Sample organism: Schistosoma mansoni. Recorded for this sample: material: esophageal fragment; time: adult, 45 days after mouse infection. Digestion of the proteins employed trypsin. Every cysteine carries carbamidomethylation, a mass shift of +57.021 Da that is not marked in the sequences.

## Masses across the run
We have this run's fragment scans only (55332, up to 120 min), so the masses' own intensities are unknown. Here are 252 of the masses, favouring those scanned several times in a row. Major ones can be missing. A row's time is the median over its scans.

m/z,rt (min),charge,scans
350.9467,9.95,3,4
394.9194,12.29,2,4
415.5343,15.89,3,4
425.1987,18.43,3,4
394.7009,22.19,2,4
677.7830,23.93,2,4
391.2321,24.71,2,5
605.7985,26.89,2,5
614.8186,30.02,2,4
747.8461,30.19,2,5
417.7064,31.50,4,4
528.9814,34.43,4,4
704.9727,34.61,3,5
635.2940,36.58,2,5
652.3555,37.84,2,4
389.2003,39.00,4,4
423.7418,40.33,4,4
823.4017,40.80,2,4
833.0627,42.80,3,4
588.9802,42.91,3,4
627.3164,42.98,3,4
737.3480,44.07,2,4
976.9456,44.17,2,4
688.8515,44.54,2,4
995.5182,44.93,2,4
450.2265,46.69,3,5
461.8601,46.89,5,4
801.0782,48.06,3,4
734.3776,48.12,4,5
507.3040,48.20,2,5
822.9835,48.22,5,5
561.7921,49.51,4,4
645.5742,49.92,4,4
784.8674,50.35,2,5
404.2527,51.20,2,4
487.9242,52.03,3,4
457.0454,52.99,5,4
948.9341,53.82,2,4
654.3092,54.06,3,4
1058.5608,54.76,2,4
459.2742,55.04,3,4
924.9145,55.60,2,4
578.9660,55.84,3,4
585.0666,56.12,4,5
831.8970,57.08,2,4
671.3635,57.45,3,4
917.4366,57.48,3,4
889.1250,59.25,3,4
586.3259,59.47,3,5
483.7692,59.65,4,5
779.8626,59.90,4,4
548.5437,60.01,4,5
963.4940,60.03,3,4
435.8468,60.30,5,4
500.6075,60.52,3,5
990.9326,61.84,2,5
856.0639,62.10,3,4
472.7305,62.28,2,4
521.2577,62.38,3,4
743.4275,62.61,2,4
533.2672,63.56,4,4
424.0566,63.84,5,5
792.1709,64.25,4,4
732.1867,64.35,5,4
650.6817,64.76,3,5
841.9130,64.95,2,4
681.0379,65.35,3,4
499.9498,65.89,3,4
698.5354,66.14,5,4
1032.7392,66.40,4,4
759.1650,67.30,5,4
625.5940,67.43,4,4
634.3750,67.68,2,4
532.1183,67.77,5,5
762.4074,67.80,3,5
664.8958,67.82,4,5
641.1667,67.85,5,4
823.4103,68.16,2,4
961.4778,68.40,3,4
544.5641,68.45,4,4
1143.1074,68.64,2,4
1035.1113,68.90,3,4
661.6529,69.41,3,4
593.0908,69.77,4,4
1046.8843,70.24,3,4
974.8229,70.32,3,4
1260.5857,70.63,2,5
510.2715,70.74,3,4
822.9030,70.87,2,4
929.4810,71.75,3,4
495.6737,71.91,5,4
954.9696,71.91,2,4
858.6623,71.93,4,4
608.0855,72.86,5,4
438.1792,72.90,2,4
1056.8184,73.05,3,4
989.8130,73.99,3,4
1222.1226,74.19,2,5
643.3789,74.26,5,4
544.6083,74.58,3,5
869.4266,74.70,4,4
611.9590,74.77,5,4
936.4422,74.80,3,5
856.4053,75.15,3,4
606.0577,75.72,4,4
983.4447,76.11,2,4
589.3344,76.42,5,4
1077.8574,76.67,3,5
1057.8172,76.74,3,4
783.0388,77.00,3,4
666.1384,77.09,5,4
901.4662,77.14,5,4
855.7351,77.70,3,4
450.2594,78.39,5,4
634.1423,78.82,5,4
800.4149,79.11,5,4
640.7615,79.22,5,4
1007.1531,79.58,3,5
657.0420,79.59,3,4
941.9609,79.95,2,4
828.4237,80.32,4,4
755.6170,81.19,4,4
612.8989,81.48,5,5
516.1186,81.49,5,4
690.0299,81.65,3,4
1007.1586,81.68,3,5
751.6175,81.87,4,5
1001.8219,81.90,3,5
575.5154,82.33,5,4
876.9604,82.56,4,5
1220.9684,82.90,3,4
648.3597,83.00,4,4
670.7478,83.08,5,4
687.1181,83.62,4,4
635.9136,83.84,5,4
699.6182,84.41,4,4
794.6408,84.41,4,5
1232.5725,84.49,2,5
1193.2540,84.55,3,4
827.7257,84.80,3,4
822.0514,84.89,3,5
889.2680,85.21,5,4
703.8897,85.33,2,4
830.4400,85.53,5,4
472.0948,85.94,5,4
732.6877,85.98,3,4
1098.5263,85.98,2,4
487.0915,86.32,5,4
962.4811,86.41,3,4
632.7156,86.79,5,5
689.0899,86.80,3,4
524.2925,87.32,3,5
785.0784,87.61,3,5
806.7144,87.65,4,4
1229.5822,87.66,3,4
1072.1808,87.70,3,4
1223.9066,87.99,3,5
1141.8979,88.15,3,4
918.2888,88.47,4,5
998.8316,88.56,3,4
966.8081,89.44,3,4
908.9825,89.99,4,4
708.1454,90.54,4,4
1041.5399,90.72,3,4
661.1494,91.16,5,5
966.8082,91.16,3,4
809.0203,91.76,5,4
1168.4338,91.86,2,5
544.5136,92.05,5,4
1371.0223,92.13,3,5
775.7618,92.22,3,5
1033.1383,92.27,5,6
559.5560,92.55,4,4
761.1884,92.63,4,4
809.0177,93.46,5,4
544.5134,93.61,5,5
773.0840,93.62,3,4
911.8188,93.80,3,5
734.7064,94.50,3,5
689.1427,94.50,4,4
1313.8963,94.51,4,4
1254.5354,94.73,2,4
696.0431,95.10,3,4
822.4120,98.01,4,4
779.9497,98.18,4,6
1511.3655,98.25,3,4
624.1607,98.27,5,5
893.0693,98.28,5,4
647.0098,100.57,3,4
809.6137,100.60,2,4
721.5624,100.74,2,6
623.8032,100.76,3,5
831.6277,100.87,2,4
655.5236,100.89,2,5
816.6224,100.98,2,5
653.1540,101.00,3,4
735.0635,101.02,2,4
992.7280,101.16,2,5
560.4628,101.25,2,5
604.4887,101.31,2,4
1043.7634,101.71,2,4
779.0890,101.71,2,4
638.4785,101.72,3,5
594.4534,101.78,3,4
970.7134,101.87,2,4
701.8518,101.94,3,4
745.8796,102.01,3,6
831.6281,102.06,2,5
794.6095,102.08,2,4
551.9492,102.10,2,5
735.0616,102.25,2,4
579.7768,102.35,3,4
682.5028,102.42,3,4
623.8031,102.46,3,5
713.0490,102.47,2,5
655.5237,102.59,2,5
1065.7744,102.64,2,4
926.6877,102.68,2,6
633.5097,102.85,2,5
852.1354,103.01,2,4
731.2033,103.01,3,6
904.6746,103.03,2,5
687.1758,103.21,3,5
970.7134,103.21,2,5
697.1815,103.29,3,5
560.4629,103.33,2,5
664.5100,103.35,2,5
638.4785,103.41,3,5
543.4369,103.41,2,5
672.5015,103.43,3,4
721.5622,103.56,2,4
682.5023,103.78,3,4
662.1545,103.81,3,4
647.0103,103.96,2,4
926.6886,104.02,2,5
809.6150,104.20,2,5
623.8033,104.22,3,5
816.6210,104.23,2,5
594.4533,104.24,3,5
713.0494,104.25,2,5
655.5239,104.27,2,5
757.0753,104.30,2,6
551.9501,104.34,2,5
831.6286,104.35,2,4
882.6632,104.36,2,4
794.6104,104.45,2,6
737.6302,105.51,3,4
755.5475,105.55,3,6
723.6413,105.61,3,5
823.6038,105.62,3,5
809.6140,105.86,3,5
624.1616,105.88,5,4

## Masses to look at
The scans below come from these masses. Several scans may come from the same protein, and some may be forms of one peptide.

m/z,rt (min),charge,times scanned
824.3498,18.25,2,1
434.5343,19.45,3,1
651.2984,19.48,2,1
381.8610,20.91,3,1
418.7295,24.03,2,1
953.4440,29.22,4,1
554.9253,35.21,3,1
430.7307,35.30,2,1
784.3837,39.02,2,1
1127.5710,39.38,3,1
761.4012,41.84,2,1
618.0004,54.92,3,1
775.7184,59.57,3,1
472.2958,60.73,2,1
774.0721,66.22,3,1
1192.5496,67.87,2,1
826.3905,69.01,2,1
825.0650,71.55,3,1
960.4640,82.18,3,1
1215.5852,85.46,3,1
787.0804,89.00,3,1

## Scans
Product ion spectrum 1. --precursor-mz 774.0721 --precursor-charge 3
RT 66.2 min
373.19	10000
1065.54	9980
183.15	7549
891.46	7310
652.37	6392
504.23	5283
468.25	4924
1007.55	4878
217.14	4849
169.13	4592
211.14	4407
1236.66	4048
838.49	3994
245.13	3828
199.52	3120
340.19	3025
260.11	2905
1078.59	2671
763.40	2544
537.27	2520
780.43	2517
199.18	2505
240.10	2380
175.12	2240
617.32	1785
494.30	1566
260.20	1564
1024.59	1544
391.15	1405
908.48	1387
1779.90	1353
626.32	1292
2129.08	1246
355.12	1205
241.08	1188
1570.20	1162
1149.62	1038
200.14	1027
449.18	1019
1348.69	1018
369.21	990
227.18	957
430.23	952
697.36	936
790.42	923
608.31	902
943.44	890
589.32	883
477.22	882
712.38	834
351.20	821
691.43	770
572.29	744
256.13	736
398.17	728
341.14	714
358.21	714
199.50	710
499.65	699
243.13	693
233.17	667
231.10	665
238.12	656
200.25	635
Candidate: LMQMIPIEQSAAVQQGTSFIK
Confidence: firm, 99%
Source protein: Eh domain containing/past-1-related (A0A3Q0KCZ7)
Peak annotations:
mz,ion
183.15,internal IP-CO
211.14,internal IP
217.14,a2
243.13,internal IE
245.13,b2
260.11,internal MQ
260.20,y2
340.19,internal PIE
373.19,b3
391.15,internal MQM
468.25,internal PIEQ
494.30,y4
504.23,b4
589.32,a5
617.32,b5
626.32,internal PIEQSA
652.37,y6
763.40,y7-NH3
780.43,y7
891.46,y8-NH3
908.48,y8
1007.55,y9
1078.59,y10
1149.62,y11
1236.66,y12

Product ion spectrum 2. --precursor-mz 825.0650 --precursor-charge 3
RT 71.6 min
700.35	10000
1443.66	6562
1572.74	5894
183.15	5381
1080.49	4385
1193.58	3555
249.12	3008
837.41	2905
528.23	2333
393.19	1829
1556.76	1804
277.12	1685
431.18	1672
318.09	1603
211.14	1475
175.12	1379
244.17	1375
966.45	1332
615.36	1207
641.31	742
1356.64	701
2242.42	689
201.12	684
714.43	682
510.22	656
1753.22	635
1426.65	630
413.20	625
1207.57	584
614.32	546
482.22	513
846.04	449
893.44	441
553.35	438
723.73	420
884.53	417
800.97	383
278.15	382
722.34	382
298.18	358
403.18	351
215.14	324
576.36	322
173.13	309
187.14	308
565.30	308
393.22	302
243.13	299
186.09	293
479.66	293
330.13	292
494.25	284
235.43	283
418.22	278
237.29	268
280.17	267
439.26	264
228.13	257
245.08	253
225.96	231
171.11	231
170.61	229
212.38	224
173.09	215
Candidate: FEPLSDDIISYINEHPNAGWR
Confidence: firm, 99%
Source protein: Cathepsin B-like cysteine proteinase (P25792)
Peak annotations:
mz,ion
173.13,internal LS-CO
175.12,y1
183.15,internal PL-CO
201.12,internal LS
211.14,internal PL
228.13,internal IN
249.12,a2
277.12,b2
280.17,internal PLS-H2O
298.18,internal PLS
318.09,internal SDD
413.20,internal PLSD
418.22,y3
431.18,internal LSDD
528.23,internal PLSDD
641.31,internal PLSDDI
700.35,y6
722.34,y12²⁺
837.41,y7
966.45,y8
1080.49,y9
1193.58,y10
1356.64,y11
1426.65,y12-NH3
1443.66,y12
1556.76,y13

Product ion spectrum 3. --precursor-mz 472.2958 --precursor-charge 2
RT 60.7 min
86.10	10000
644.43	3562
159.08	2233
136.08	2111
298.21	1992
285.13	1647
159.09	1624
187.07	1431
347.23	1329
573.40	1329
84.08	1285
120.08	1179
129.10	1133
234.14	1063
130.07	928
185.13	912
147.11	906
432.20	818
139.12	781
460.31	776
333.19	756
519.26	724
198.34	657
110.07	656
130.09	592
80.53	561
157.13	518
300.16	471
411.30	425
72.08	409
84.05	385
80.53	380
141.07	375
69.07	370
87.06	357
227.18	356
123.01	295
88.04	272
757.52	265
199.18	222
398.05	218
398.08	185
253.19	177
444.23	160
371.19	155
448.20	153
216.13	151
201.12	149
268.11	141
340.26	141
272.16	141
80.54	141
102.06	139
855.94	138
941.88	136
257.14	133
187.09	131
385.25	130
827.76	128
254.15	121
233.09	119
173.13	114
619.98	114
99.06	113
Candidate: DAIALILSK
Confidence: firm, 99%
Source protein: Rna-binding protein related (A0A3Q0KFM9)
Peak annotations:
mz,ion
84.08,imm K-NH3
86.10,imm L/I
88.04,a1
129.10,y1-H2O
130.09,y1-NH3
147.11,y1
157.13,internal AI-CO
159.08,a2
173.13,internal LS-CO
185.13,internal AI
187.07,b2
199.18,internal LI-CO
201.12,internal LS
216.13,y2-H2O
227.18,internal LI
234.14,y2
272.16,a3
298.21,internal IAL
300.16,b3
340.26,internal LIL
347.23,y3
371.19,b4
411.30,internal IALI
460.31,y4
573.40,y5
644.43,y6
757.52,y7

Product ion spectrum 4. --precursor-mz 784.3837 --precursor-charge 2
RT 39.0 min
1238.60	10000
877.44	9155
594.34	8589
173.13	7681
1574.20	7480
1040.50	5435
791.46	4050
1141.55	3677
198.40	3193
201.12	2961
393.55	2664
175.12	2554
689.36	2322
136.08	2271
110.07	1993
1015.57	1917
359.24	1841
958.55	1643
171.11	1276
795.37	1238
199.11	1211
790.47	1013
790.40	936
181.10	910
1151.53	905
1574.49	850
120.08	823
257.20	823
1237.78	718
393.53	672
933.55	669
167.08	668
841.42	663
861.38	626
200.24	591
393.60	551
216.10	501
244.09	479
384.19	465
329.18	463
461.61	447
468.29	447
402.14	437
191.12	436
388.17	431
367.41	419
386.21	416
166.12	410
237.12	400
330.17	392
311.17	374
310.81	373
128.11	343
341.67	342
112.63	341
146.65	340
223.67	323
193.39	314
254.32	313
Candidate: SIEPTYSTTNDALR
Confidence: firm, 99%
Source protein: EGF-like domain-containing protein (A0A5K4F1F8)
Peak annotations:
mz,ion
136.08,imm Y
171.11,internal PT-CO
173.13,a2
175.12,y1
181.10,internal PT-H2O
199.11,internal PT
201.12,b2
216.10,internal TN
330.17,b3
359.24,y3
689.36,y6
790.40,y7
877.44,y8
1040.50,y9
1141.55,y10
1238.60,y11

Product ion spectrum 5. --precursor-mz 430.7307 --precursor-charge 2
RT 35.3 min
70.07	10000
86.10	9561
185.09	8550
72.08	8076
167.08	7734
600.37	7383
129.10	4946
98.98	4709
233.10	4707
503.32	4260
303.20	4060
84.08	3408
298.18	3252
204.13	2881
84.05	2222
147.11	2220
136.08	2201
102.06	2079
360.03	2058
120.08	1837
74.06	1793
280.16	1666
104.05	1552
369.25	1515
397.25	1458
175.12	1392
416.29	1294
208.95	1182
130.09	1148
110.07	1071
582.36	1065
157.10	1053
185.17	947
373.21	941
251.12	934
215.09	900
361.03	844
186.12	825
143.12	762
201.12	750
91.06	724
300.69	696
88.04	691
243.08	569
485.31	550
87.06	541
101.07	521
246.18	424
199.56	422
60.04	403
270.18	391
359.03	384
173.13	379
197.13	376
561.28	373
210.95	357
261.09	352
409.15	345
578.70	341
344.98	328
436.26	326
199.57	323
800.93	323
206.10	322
Candidate: EMPSIVGK
Confidence: firm, 99%
Source protein: Eh domain containing/past-1-related (A0A3Q0KCZ7)
Peak annotations:
mz,ion
60.04,imm S
70.07,imm P
72.08,imm V
84.05,imm E-H2O
84.08,imm K-NH3
86.10,imm L/I
102.06,a1
104.05,imm M
129.10,y1-H2O
130.09,y1-NH3
147.11,y1
157.10,internal VG
167.08,internal PS-H2O
173.13,internal SI-CO
185.09,internal PS
186.12,y2-H2O
201.12,internal SI
204.13,y2
233.10,a2
243.08,b2-H2O
261.09,b2
270.18,internal IVG
280.16,internal PSI-H2O
298.18,internal PSI
300.69,y6²⁺
303.20,y3
397.25,internal PSIV
416.29,y4
485.31,y5-H2O
503.32,y5
582.36,y6-H2O
600.37,y6

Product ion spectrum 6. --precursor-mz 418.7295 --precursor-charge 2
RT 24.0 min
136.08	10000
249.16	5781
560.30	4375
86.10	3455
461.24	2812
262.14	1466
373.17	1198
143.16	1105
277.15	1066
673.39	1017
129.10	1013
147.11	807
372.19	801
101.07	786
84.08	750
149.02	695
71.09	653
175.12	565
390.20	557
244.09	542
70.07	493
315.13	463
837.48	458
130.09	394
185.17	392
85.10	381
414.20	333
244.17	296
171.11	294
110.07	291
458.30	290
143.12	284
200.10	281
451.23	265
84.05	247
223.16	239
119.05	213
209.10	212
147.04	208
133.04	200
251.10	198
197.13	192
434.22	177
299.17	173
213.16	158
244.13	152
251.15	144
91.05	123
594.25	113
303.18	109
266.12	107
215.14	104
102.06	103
Candidate: LYVAQDK
Confidence: tentative, 45%
Competing matches: another sequence or form [tentative, 55%]
Peak annotations:
mz,ion
84.05,imm Q-NH3
84.08,imm K-NH3
86.10,imm L/I
101.07,imm Q
129.10,y1-H2O
130.09,y1-NH3
136.08,imm Y
143.12,internal VA-CO
147.11,y1
171.11,internal VA
200.10,internal AQ
244.09,internal QD
244.13,y2-H2O
249.16,a2
262.14,y2
277.15,b2
299.17,internal VAQ
315.13,internal AQD
372.19,y3-H2O
373.17,y3-NH3
390.20,y3
414.20,internal VAQD
461.24,y4
560.30,y5

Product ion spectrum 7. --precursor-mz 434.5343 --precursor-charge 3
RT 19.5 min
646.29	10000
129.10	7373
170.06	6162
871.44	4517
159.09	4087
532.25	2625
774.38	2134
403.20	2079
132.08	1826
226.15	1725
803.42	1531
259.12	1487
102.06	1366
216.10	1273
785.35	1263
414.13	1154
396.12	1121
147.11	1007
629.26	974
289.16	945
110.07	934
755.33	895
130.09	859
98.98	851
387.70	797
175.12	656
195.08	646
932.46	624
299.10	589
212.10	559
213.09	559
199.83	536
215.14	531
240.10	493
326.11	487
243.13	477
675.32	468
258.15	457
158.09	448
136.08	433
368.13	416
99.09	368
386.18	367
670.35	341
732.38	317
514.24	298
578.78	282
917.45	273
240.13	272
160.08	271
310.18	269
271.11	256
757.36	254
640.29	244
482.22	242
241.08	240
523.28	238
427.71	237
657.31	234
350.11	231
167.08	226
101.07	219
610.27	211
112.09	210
Candidate: WEDPKNENGGR
Confidence: firm, 99%
Source protein: Putative eukaryotic translation initiation factor 4e (G4VCF5)
Peak annotations:
mz,ion
102.06,imm E
112.09,imm R-NH3
158.09,y1-NH3
159.09,imm W
175.12,y1
213.09,internal DP
226.15,internal PK
289.16,y3
386.18,y4-NH3
387.70,y7²⁺
403.20,y4
427.71,y8-NH3²⁺
514.24,y5-H2O
532.25,y5
629.26,y6-NH3
646.29,y6
757.36,y7-NH3
774.38,y7
871.44,y8

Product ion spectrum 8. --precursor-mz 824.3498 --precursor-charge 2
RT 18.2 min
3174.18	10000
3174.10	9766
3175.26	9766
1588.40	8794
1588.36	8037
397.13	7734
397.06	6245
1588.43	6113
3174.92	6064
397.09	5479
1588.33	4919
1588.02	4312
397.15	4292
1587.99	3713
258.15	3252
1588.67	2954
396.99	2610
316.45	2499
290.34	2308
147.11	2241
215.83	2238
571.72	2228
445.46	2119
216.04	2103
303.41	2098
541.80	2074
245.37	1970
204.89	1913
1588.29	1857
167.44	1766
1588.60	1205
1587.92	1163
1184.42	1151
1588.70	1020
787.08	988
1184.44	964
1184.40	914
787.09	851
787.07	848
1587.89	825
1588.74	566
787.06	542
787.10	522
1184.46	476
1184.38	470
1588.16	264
Candidate: unknown

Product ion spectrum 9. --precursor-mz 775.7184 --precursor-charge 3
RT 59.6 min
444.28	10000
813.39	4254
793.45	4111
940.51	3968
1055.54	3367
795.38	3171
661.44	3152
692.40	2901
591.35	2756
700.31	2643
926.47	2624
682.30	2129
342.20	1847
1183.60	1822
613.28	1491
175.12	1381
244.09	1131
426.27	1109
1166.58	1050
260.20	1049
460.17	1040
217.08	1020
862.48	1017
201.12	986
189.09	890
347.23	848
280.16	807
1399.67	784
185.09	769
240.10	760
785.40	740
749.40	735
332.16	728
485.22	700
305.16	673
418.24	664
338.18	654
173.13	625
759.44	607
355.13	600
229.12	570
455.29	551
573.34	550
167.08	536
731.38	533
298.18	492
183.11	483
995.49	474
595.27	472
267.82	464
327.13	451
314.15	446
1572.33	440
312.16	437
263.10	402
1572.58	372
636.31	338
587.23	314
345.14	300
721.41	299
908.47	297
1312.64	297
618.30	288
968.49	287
Candidate: LSHM(+15.99)QSILSEQDFTTFPSLK
Confidence: firm, 99%
Source protein: Eh domain containing/past-1-related (A0A3Q0KCZ7)
Peak annotations:
mz,ion
167.08,internal PS-H2O
173.13,a2
183.11,b2-H2O
185.09,internal PS
189.09,internal SE-CO
201.12,b2
217.08,internal SE
244.09,internal QD
260.20,y2
263.10,internal DF
280.16,internal PSL-H2O
298.18,internal PSL
314.15,internal FPS-H2O
327.13,internal SEQ-H2O
332.16,internal FPS
338.18,b3
345.14,internal SEQ
347.23,y3
426.27,y4-H2O
444.28,y4
460.17,internal SEQD
485.22,b4
573.34,y5-H2O
591.35,y5
595.27,b5-H2O
613.28,b5
636.31,b6-CH4SO
682.30,b6-H2O
692.40,y6
700.31,b6
749.40,b7-CH4SO
785.40,a7
793.45,y7
795.38,b7-H2O
813.39,b7
862.48,b8-CH4SO
908.47,b8-H2O
926.47,b8
940.51,y8
995.49,b9-H2O
1055.54,y9
1166.58,y10-NH3
1183.60,y10
1312.64,y11
1399.67,y12

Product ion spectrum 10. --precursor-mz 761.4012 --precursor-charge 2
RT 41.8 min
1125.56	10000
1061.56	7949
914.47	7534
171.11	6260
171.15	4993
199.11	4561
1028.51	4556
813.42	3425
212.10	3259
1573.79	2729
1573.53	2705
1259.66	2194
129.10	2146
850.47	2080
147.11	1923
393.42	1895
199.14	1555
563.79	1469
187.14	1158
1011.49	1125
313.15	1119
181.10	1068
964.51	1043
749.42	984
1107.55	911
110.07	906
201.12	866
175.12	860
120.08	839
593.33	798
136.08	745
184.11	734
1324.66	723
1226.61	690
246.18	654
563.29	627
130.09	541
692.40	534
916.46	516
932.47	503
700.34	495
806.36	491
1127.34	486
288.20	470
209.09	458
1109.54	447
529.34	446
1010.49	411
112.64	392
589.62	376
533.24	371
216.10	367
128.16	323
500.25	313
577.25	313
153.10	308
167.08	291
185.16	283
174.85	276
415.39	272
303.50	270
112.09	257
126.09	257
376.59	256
Candidate: VVPTPNTGYSM(+15.99)IVK
Confidence: firm, 99%
Source protein: Cation-transporting ATPase (A0A3Q0KRW0)
Peak annotations:
mz,ion
129.10,y1-H2O
130.09,y1-NH3
136.08,imm Y
147.11,y1
171.11,internal PT-CO
171.15,a2
181.10,internal PT-H2O
184.11,internal PN-CO
199.11,internal PT
199.14,b2
212.10,internal PN
216.10,internal NT
246.18,y2
313.15,internal TPN
529.34,y5-CH4SO
533.24,internal PNTGY
563.29,y10²⁺
593.33,y5
692.40,y6-CH4SO
749.42,y7-CH4SO
813.42,y7
850.47,y8-CH4SO
914.47,y8
964.51,y9-CH4SO
1010.49,y9-H2O
1011.49,y9-NH3
1028.51,y9
1061.56,y10-CH4SO
1107.55,y10-H2O
1125.56,y10
1226.61,y11
1259.66,y12-CH4SO

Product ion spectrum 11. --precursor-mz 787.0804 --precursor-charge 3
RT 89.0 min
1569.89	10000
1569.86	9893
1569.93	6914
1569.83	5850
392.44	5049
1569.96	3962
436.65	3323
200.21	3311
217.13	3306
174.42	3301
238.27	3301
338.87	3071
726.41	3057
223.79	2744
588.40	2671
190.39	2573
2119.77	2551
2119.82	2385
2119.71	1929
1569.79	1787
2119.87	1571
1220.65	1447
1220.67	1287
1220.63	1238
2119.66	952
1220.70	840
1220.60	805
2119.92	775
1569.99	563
Candidate: no reliable match

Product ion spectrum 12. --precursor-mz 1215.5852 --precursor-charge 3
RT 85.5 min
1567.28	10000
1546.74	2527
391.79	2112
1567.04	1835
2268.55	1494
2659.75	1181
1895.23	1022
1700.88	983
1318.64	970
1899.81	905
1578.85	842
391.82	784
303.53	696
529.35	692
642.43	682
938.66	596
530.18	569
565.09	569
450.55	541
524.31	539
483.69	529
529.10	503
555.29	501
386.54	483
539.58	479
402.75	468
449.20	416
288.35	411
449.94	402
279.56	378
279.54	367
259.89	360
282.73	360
Candidate: ADLTPEPPFNVGQLEEVDFPMSEDETDLLLQR
Confidence: tentative, 60%
Competing matches: another sequence or form [tentative, 40%]
Source protein: NudC domain-containing protein 1 (A0A3Q0KD39), if the peptide is right
Peak annotations:
mz,ion
529.35,y4
642.43,y5
1318.64,y11
1546.74,y13

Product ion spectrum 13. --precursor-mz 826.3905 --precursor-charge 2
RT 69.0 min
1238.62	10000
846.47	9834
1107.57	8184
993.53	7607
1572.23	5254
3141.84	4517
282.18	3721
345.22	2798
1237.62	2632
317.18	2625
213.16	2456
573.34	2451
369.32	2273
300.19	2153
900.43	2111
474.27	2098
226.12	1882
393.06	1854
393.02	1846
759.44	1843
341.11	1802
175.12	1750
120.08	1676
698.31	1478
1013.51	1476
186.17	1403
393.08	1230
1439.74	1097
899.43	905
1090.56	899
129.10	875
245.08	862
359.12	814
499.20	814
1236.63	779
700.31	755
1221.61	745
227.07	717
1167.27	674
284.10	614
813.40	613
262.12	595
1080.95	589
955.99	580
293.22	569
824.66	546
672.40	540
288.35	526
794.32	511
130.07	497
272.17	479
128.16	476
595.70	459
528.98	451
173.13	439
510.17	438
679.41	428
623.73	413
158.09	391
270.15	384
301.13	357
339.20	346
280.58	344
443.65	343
Candidate: EDNWNFSSVVEGLR
Confidence: firm, 99%
Source protein: Eh domain containing/past-1-related (A0A3Q0KCZ7)
Peak annotations:
mz,ion
120.08,imm F
158.09,y1-NH3
175.12,y1
227.07,b2-H2O
245.08,b2
341.11,b3-H2O
345.22,y3
359.12,b3
474.27,y4
573.34,y5
672.40,y6
759.44,y7
846.47,y8
993.53,y9
1090.56,y10-NH3
1107.57,y10

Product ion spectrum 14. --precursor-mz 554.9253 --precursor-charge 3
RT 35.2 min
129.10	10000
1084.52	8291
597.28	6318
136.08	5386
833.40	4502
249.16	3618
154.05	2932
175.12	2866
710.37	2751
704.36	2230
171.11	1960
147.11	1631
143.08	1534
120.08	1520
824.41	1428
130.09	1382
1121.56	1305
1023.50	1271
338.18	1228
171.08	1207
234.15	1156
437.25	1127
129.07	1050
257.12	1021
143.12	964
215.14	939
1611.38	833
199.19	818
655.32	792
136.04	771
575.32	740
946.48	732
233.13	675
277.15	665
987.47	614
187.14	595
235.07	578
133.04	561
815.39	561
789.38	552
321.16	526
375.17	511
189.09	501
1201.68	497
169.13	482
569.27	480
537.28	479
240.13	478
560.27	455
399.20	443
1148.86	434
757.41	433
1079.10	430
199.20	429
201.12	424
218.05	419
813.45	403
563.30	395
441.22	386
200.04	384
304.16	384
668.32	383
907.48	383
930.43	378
Candidate: SM(+15.99)SEKPYNICVYR
Confidence: firm, 99%
Source protein: Cation-transporting ATPase (A0A3Q0KRW0)
Peak annotations:
mz,ion
133.04,imm C(cam)
136.08,imm Y
171.08,b2-CH4SO
175.12,y1
235.07,b2
321.16,y2-NH3
338.18,y2
375.17,internal PYN
437.25,y3
597.28,y4
710.37,y5
824.41,y6
987.47,y7
1084.52,y8

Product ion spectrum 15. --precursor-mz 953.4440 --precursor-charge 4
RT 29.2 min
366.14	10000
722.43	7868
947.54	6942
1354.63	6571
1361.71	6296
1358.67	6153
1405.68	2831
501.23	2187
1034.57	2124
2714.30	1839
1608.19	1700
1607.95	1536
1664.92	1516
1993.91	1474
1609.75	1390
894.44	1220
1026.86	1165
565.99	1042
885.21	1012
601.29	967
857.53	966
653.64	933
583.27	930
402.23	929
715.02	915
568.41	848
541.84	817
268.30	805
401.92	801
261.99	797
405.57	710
Candidate: unidentified

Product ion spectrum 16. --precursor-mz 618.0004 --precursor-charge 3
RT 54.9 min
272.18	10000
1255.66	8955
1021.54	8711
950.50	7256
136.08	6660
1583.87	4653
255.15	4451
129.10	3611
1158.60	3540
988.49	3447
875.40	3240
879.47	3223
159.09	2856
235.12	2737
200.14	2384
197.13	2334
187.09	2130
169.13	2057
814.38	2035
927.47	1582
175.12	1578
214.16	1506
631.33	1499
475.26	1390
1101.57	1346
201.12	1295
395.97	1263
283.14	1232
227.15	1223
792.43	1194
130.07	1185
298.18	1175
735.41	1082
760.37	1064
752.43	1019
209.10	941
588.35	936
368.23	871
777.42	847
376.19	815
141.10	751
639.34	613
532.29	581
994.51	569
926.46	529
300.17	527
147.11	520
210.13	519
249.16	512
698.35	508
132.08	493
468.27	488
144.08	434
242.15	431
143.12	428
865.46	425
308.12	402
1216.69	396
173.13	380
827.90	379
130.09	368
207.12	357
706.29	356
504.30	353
Candidate: WIPVTPHAASGFLVSNR
Confidence: firm, 99%
Source protein: Glycerophosphocholine phosphodiesterase (A0A3Q0KG47)
Peak annotations:
mz,ion
159.09,imm W
169.13,internal PV-CO
173.13,internal VT-CO
175.12,y1
197.13,internal PV
201.12,internal VT
207.12,internal PH-CO
209.10,internal HA
235.12,internal PH
272.18,a2
298.18,internal PVT
300.17,b2
376.19,y3
475.26,y4
532.29,internal PVTPH
588.35,y5
792.43,y7
879.47,y8
950.50,y9
1021.54,y10
1158.60,y11
1255.66,y12

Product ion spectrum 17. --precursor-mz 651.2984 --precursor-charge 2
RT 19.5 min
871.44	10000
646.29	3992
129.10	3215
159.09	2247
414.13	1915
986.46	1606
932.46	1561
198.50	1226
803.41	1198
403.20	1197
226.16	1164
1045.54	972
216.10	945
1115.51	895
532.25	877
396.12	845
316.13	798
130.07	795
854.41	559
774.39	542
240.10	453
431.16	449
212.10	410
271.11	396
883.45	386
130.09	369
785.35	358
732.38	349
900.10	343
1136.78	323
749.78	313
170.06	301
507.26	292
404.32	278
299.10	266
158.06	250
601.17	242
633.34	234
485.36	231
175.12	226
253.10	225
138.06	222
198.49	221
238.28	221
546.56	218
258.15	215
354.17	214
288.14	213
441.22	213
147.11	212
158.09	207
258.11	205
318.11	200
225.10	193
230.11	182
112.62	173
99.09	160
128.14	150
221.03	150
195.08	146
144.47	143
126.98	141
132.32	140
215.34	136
Same neutral mass as scan 7, in a different charge state and at about the same time. Shared peaks include that scan's y1, y4, y5, y6, y7 and y8.
Candidate: WEDPKNENGGR
Confidence: firm, 99%
Source protein: Putative eukaryotic translation initiation factor 4e (G4VCF5)
Peak annotations:
mz,ion
158.09,y1-NH3
159.09,imm W
175.12,y1
226.16,internal PK
288.14,a2
316.13,b2
403.20,y4
431.16,b3
532.25,y5
646.29,y6
774.39,y7
854.41,y8-NH3
871.44,y8
986.46,y9
1115.51,y10
Another precursor seems to contribute: QELEAYRHEK (2+), giving y1 147.11, b2 258.11, y5 732.38, y6 803.41, y7 932.46, y8 1045.54

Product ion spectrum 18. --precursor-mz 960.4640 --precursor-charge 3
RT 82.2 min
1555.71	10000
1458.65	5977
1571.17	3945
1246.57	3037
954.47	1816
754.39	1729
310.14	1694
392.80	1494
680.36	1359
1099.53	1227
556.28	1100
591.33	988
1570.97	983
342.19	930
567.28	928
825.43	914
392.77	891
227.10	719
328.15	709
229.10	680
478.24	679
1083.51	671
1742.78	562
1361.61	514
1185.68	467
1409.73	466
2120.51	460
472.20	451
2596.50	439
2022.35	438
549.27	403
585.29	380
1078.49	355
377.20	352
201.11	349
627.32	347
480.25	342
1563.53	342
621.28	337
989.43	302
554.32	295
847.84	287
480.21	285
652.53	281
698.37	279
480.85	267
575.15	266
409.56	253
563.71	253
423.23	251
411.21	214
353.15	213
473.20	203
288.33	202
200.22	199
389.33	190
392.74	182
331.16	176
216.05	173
Candidate: GSPETILPMLVDAPPDYEEAYLTMAR
Confidence: firm, 99%
Source protein: Cation-transporting ATPase (A0A3Q0KRW0)
Peak annotations:
mz,ion
201.11,internal PM-CO
227.10,internal PE
229.10,internal PM
310.14,internal PPD
328.15,internal PET
342.19,internal LPM
353.15,b4-H2O
377.20,y3
472.20,b5
473.20,internal PPDY
478.24,y4
556.28,internal PMLVD
567.28,b6-H2O
585.29,b6
591.33,y5
627.32,internal PMLVDA
680.36,b7-H2O
698.37,b7
754.39,y6
825.43,y7
954.47,y8
1083.51,y9
1246.57,y10
1361.61,y11
1458.65,y12
1555.71,y13

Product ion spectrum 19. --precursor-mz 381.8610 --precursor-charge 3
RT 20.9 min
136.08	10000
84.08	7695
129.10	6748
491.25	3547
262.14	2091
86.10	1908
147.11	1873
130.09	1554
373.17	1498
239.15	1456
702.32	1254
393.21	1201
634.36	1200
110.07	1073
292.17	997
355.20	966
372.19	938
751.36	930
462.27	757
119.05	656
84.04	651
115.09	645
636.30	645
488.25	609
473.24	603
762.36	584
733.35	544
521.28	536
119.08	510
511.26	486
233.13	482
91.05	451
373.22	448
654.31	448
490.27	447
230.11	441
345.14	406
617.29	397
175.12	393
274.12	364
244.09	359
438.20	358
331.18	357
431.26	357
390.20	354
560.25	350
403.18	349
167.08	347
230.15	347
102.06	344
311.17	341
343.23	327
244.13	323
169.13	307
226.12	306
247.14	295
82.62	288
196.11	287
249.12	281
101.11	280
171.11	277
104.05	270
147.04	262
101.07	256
Candidate: YKTPYTQDK
Confidence: firm, 99%
Source protein: Cathepsin B-like cysteine proteinase (P25792)
Peak annotations:
mz,ion
84.04,imm Q-NH3
84.08,imm K-NH3
101.07,imm Q
101.11,imm K
129.10,y1-H2O
130.09,y1-NH3
136.08,imm Y
147.11,y1
230.11,internal TQ
230.15,internal KT
244.09,internal QD
244.13,y2-H2O
262.14,y2
292.17,b2
345.14,internal TQD
372.19,y3-H2O
373.17,y3-NH3
390.20,y3
393.21,b3
462.27,a4
473.24,b4-NH3
490.27,b4
491.25,y4
636.30,b5-NH3
654.31,y5
733.35,y6-H2O
751.36,y6

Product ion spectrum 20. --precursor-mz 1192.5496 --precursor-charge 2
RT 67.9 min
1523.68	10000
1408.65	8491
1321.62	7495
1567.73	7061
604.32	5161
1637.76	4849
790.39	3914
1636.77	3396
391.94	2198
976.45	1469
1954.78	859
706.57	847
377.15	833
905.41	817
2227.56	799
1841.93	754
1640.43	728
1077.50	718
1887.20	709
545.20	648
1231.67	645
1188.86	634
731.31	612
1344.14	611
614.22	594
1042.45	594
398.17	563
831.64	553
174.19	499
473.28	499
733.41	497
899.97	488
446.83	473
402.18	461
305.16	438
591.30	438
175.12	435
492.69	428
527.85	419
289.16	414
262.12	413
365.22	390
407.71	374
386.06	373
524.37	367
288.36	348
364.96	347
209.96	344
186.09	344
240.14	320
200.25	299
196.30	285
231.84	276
Candidate: GGAFNDSVIDSPFTADADMAINR
Confidence: firm, 99%
Source protein: Eh domain containing/past-1-related (A0A3Q0KCZ7)
Peak annotations:
mz,ion
175.12,y1
186.09,b3
262.12,internal FN
289.16,y2
377.15,internal FND
473.28,y4
545.20,b6-NH3
604.32,y5
731.31,b8-NH3
790.39,y7
905.41,y8
976.45,b10
1077.50,y10
1321.62,y12
1408.65,b14
1523.68,y14
1636.77,y15

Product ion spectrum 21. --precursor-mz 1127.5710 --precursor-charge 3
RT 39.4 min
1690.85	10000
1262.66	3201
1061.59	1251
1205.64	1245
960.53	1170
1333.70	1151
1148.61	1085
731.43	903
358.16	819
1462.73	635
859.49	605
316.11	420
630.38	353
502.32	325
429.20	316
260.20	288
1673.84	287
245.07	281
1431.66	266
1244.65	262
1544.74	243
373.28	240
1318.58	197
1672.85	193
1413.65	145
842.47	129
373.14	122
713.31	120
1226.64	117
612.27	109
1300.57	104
Candidate: no peptide assigned

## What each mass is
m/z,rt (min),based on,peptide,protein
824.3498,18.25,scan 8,unknown,-
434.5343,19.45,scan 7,WEDPKNENGGR,Putative eukaryotic translation initiation factor 4e (G4VCF5)
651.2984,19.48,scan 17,WEDPKNENGGR,Putative eukaryotic translation initiation factor 4e (G4VCF5)
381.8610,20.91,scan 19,YKTPYTQDK,Cathepsin B-like cysteine proteinase (P25792)
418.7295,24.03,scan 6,LYVAQDK (only a guess),-
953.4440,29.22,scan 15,unknown,-
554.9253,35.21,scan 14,SM(+15.99)SEKPYNICVYR,Cation-transporting ATPase (A0A3Q0KRW0)
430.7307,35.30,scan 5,EMPSIVGK,Eh domain containing/past-1-related (A0A3Q0KCZ7)
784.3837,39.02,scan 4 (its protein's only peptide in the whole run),SIEPTYSTTNDALR,EGF-like domain-containing protein (A0A5K4F1F8) (rests on one peptide)
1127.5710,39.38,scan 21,unknown,-
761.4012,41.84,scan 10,VVPTPNTGYSM(+15.99)IVK,Cation-transporting ATPase (A0A3Q0KRW0)
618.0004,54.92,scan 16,WIPVTPHAASGFLVSNR,Glycerophosphocholine phosphodiesterase (A0A3Q0KG47)
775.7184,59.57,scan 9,LSHM(+15.99)QSILSEQDFTTFPSLK,Eh domain containing/past-1-related (A0A3Q0KCZ7)
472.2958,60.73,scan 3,DAIALILSK,Rna-binding protein related (A0A3Q0KFM9)
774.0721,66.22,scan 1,LMQMIPIEQSAAVQQGTSFIK,Eh domain containing/past-1-related (A0A3Q0KCZ7)
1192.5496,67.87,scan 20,GGAFNDSVIDSPFTADADMAINR,Eh domain containing/past-1-related (A0A3Q0KCZ7)
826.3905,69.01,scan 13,EDNWNFSSVVEGLR,Eh domain containing/past-1-related (A0A3Q0KCZ7)
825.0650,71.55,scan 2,FEPLSDDIISYINEHPNAGWR,Cathepsin B-like cysteine proteinase (P25792)
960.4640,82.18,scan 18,GSPETILPMLVDAPPDYEEAYLTMAR,Cation-transporting ATPase (A0A3Q0KRW0)
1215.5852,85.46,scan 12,ADLTPEPPFNVGQLEEVDFPMSEDETDLLLQR (uncertain),"NudC domain-containing protein 1 (A0A3Q0KD39), if the peptide is right"
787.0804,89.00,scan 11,unknown,-

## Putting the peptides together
- Scans 1, 5, 9, 13 and 20: 5 peptides of Eh domain containing/past-1-related (A0A3Q0KCZ7). These scans cover residues 8-21, 311-318, 350-369 and 387-430 of its 472 residues.
- Scans 2 and 19: 2 peptides of Cathepsin B-like cysteine proteinase (P25792). These scans cover residues 26-46 and 224-232 of its 340 residues.
- Scans 10, 14 and 18: 3 peptides of Cation-transporting ATPase (A0A3Q0KRW0). These scans cover residues 96-109, 244-256 and 609-634 of its 1169 residues.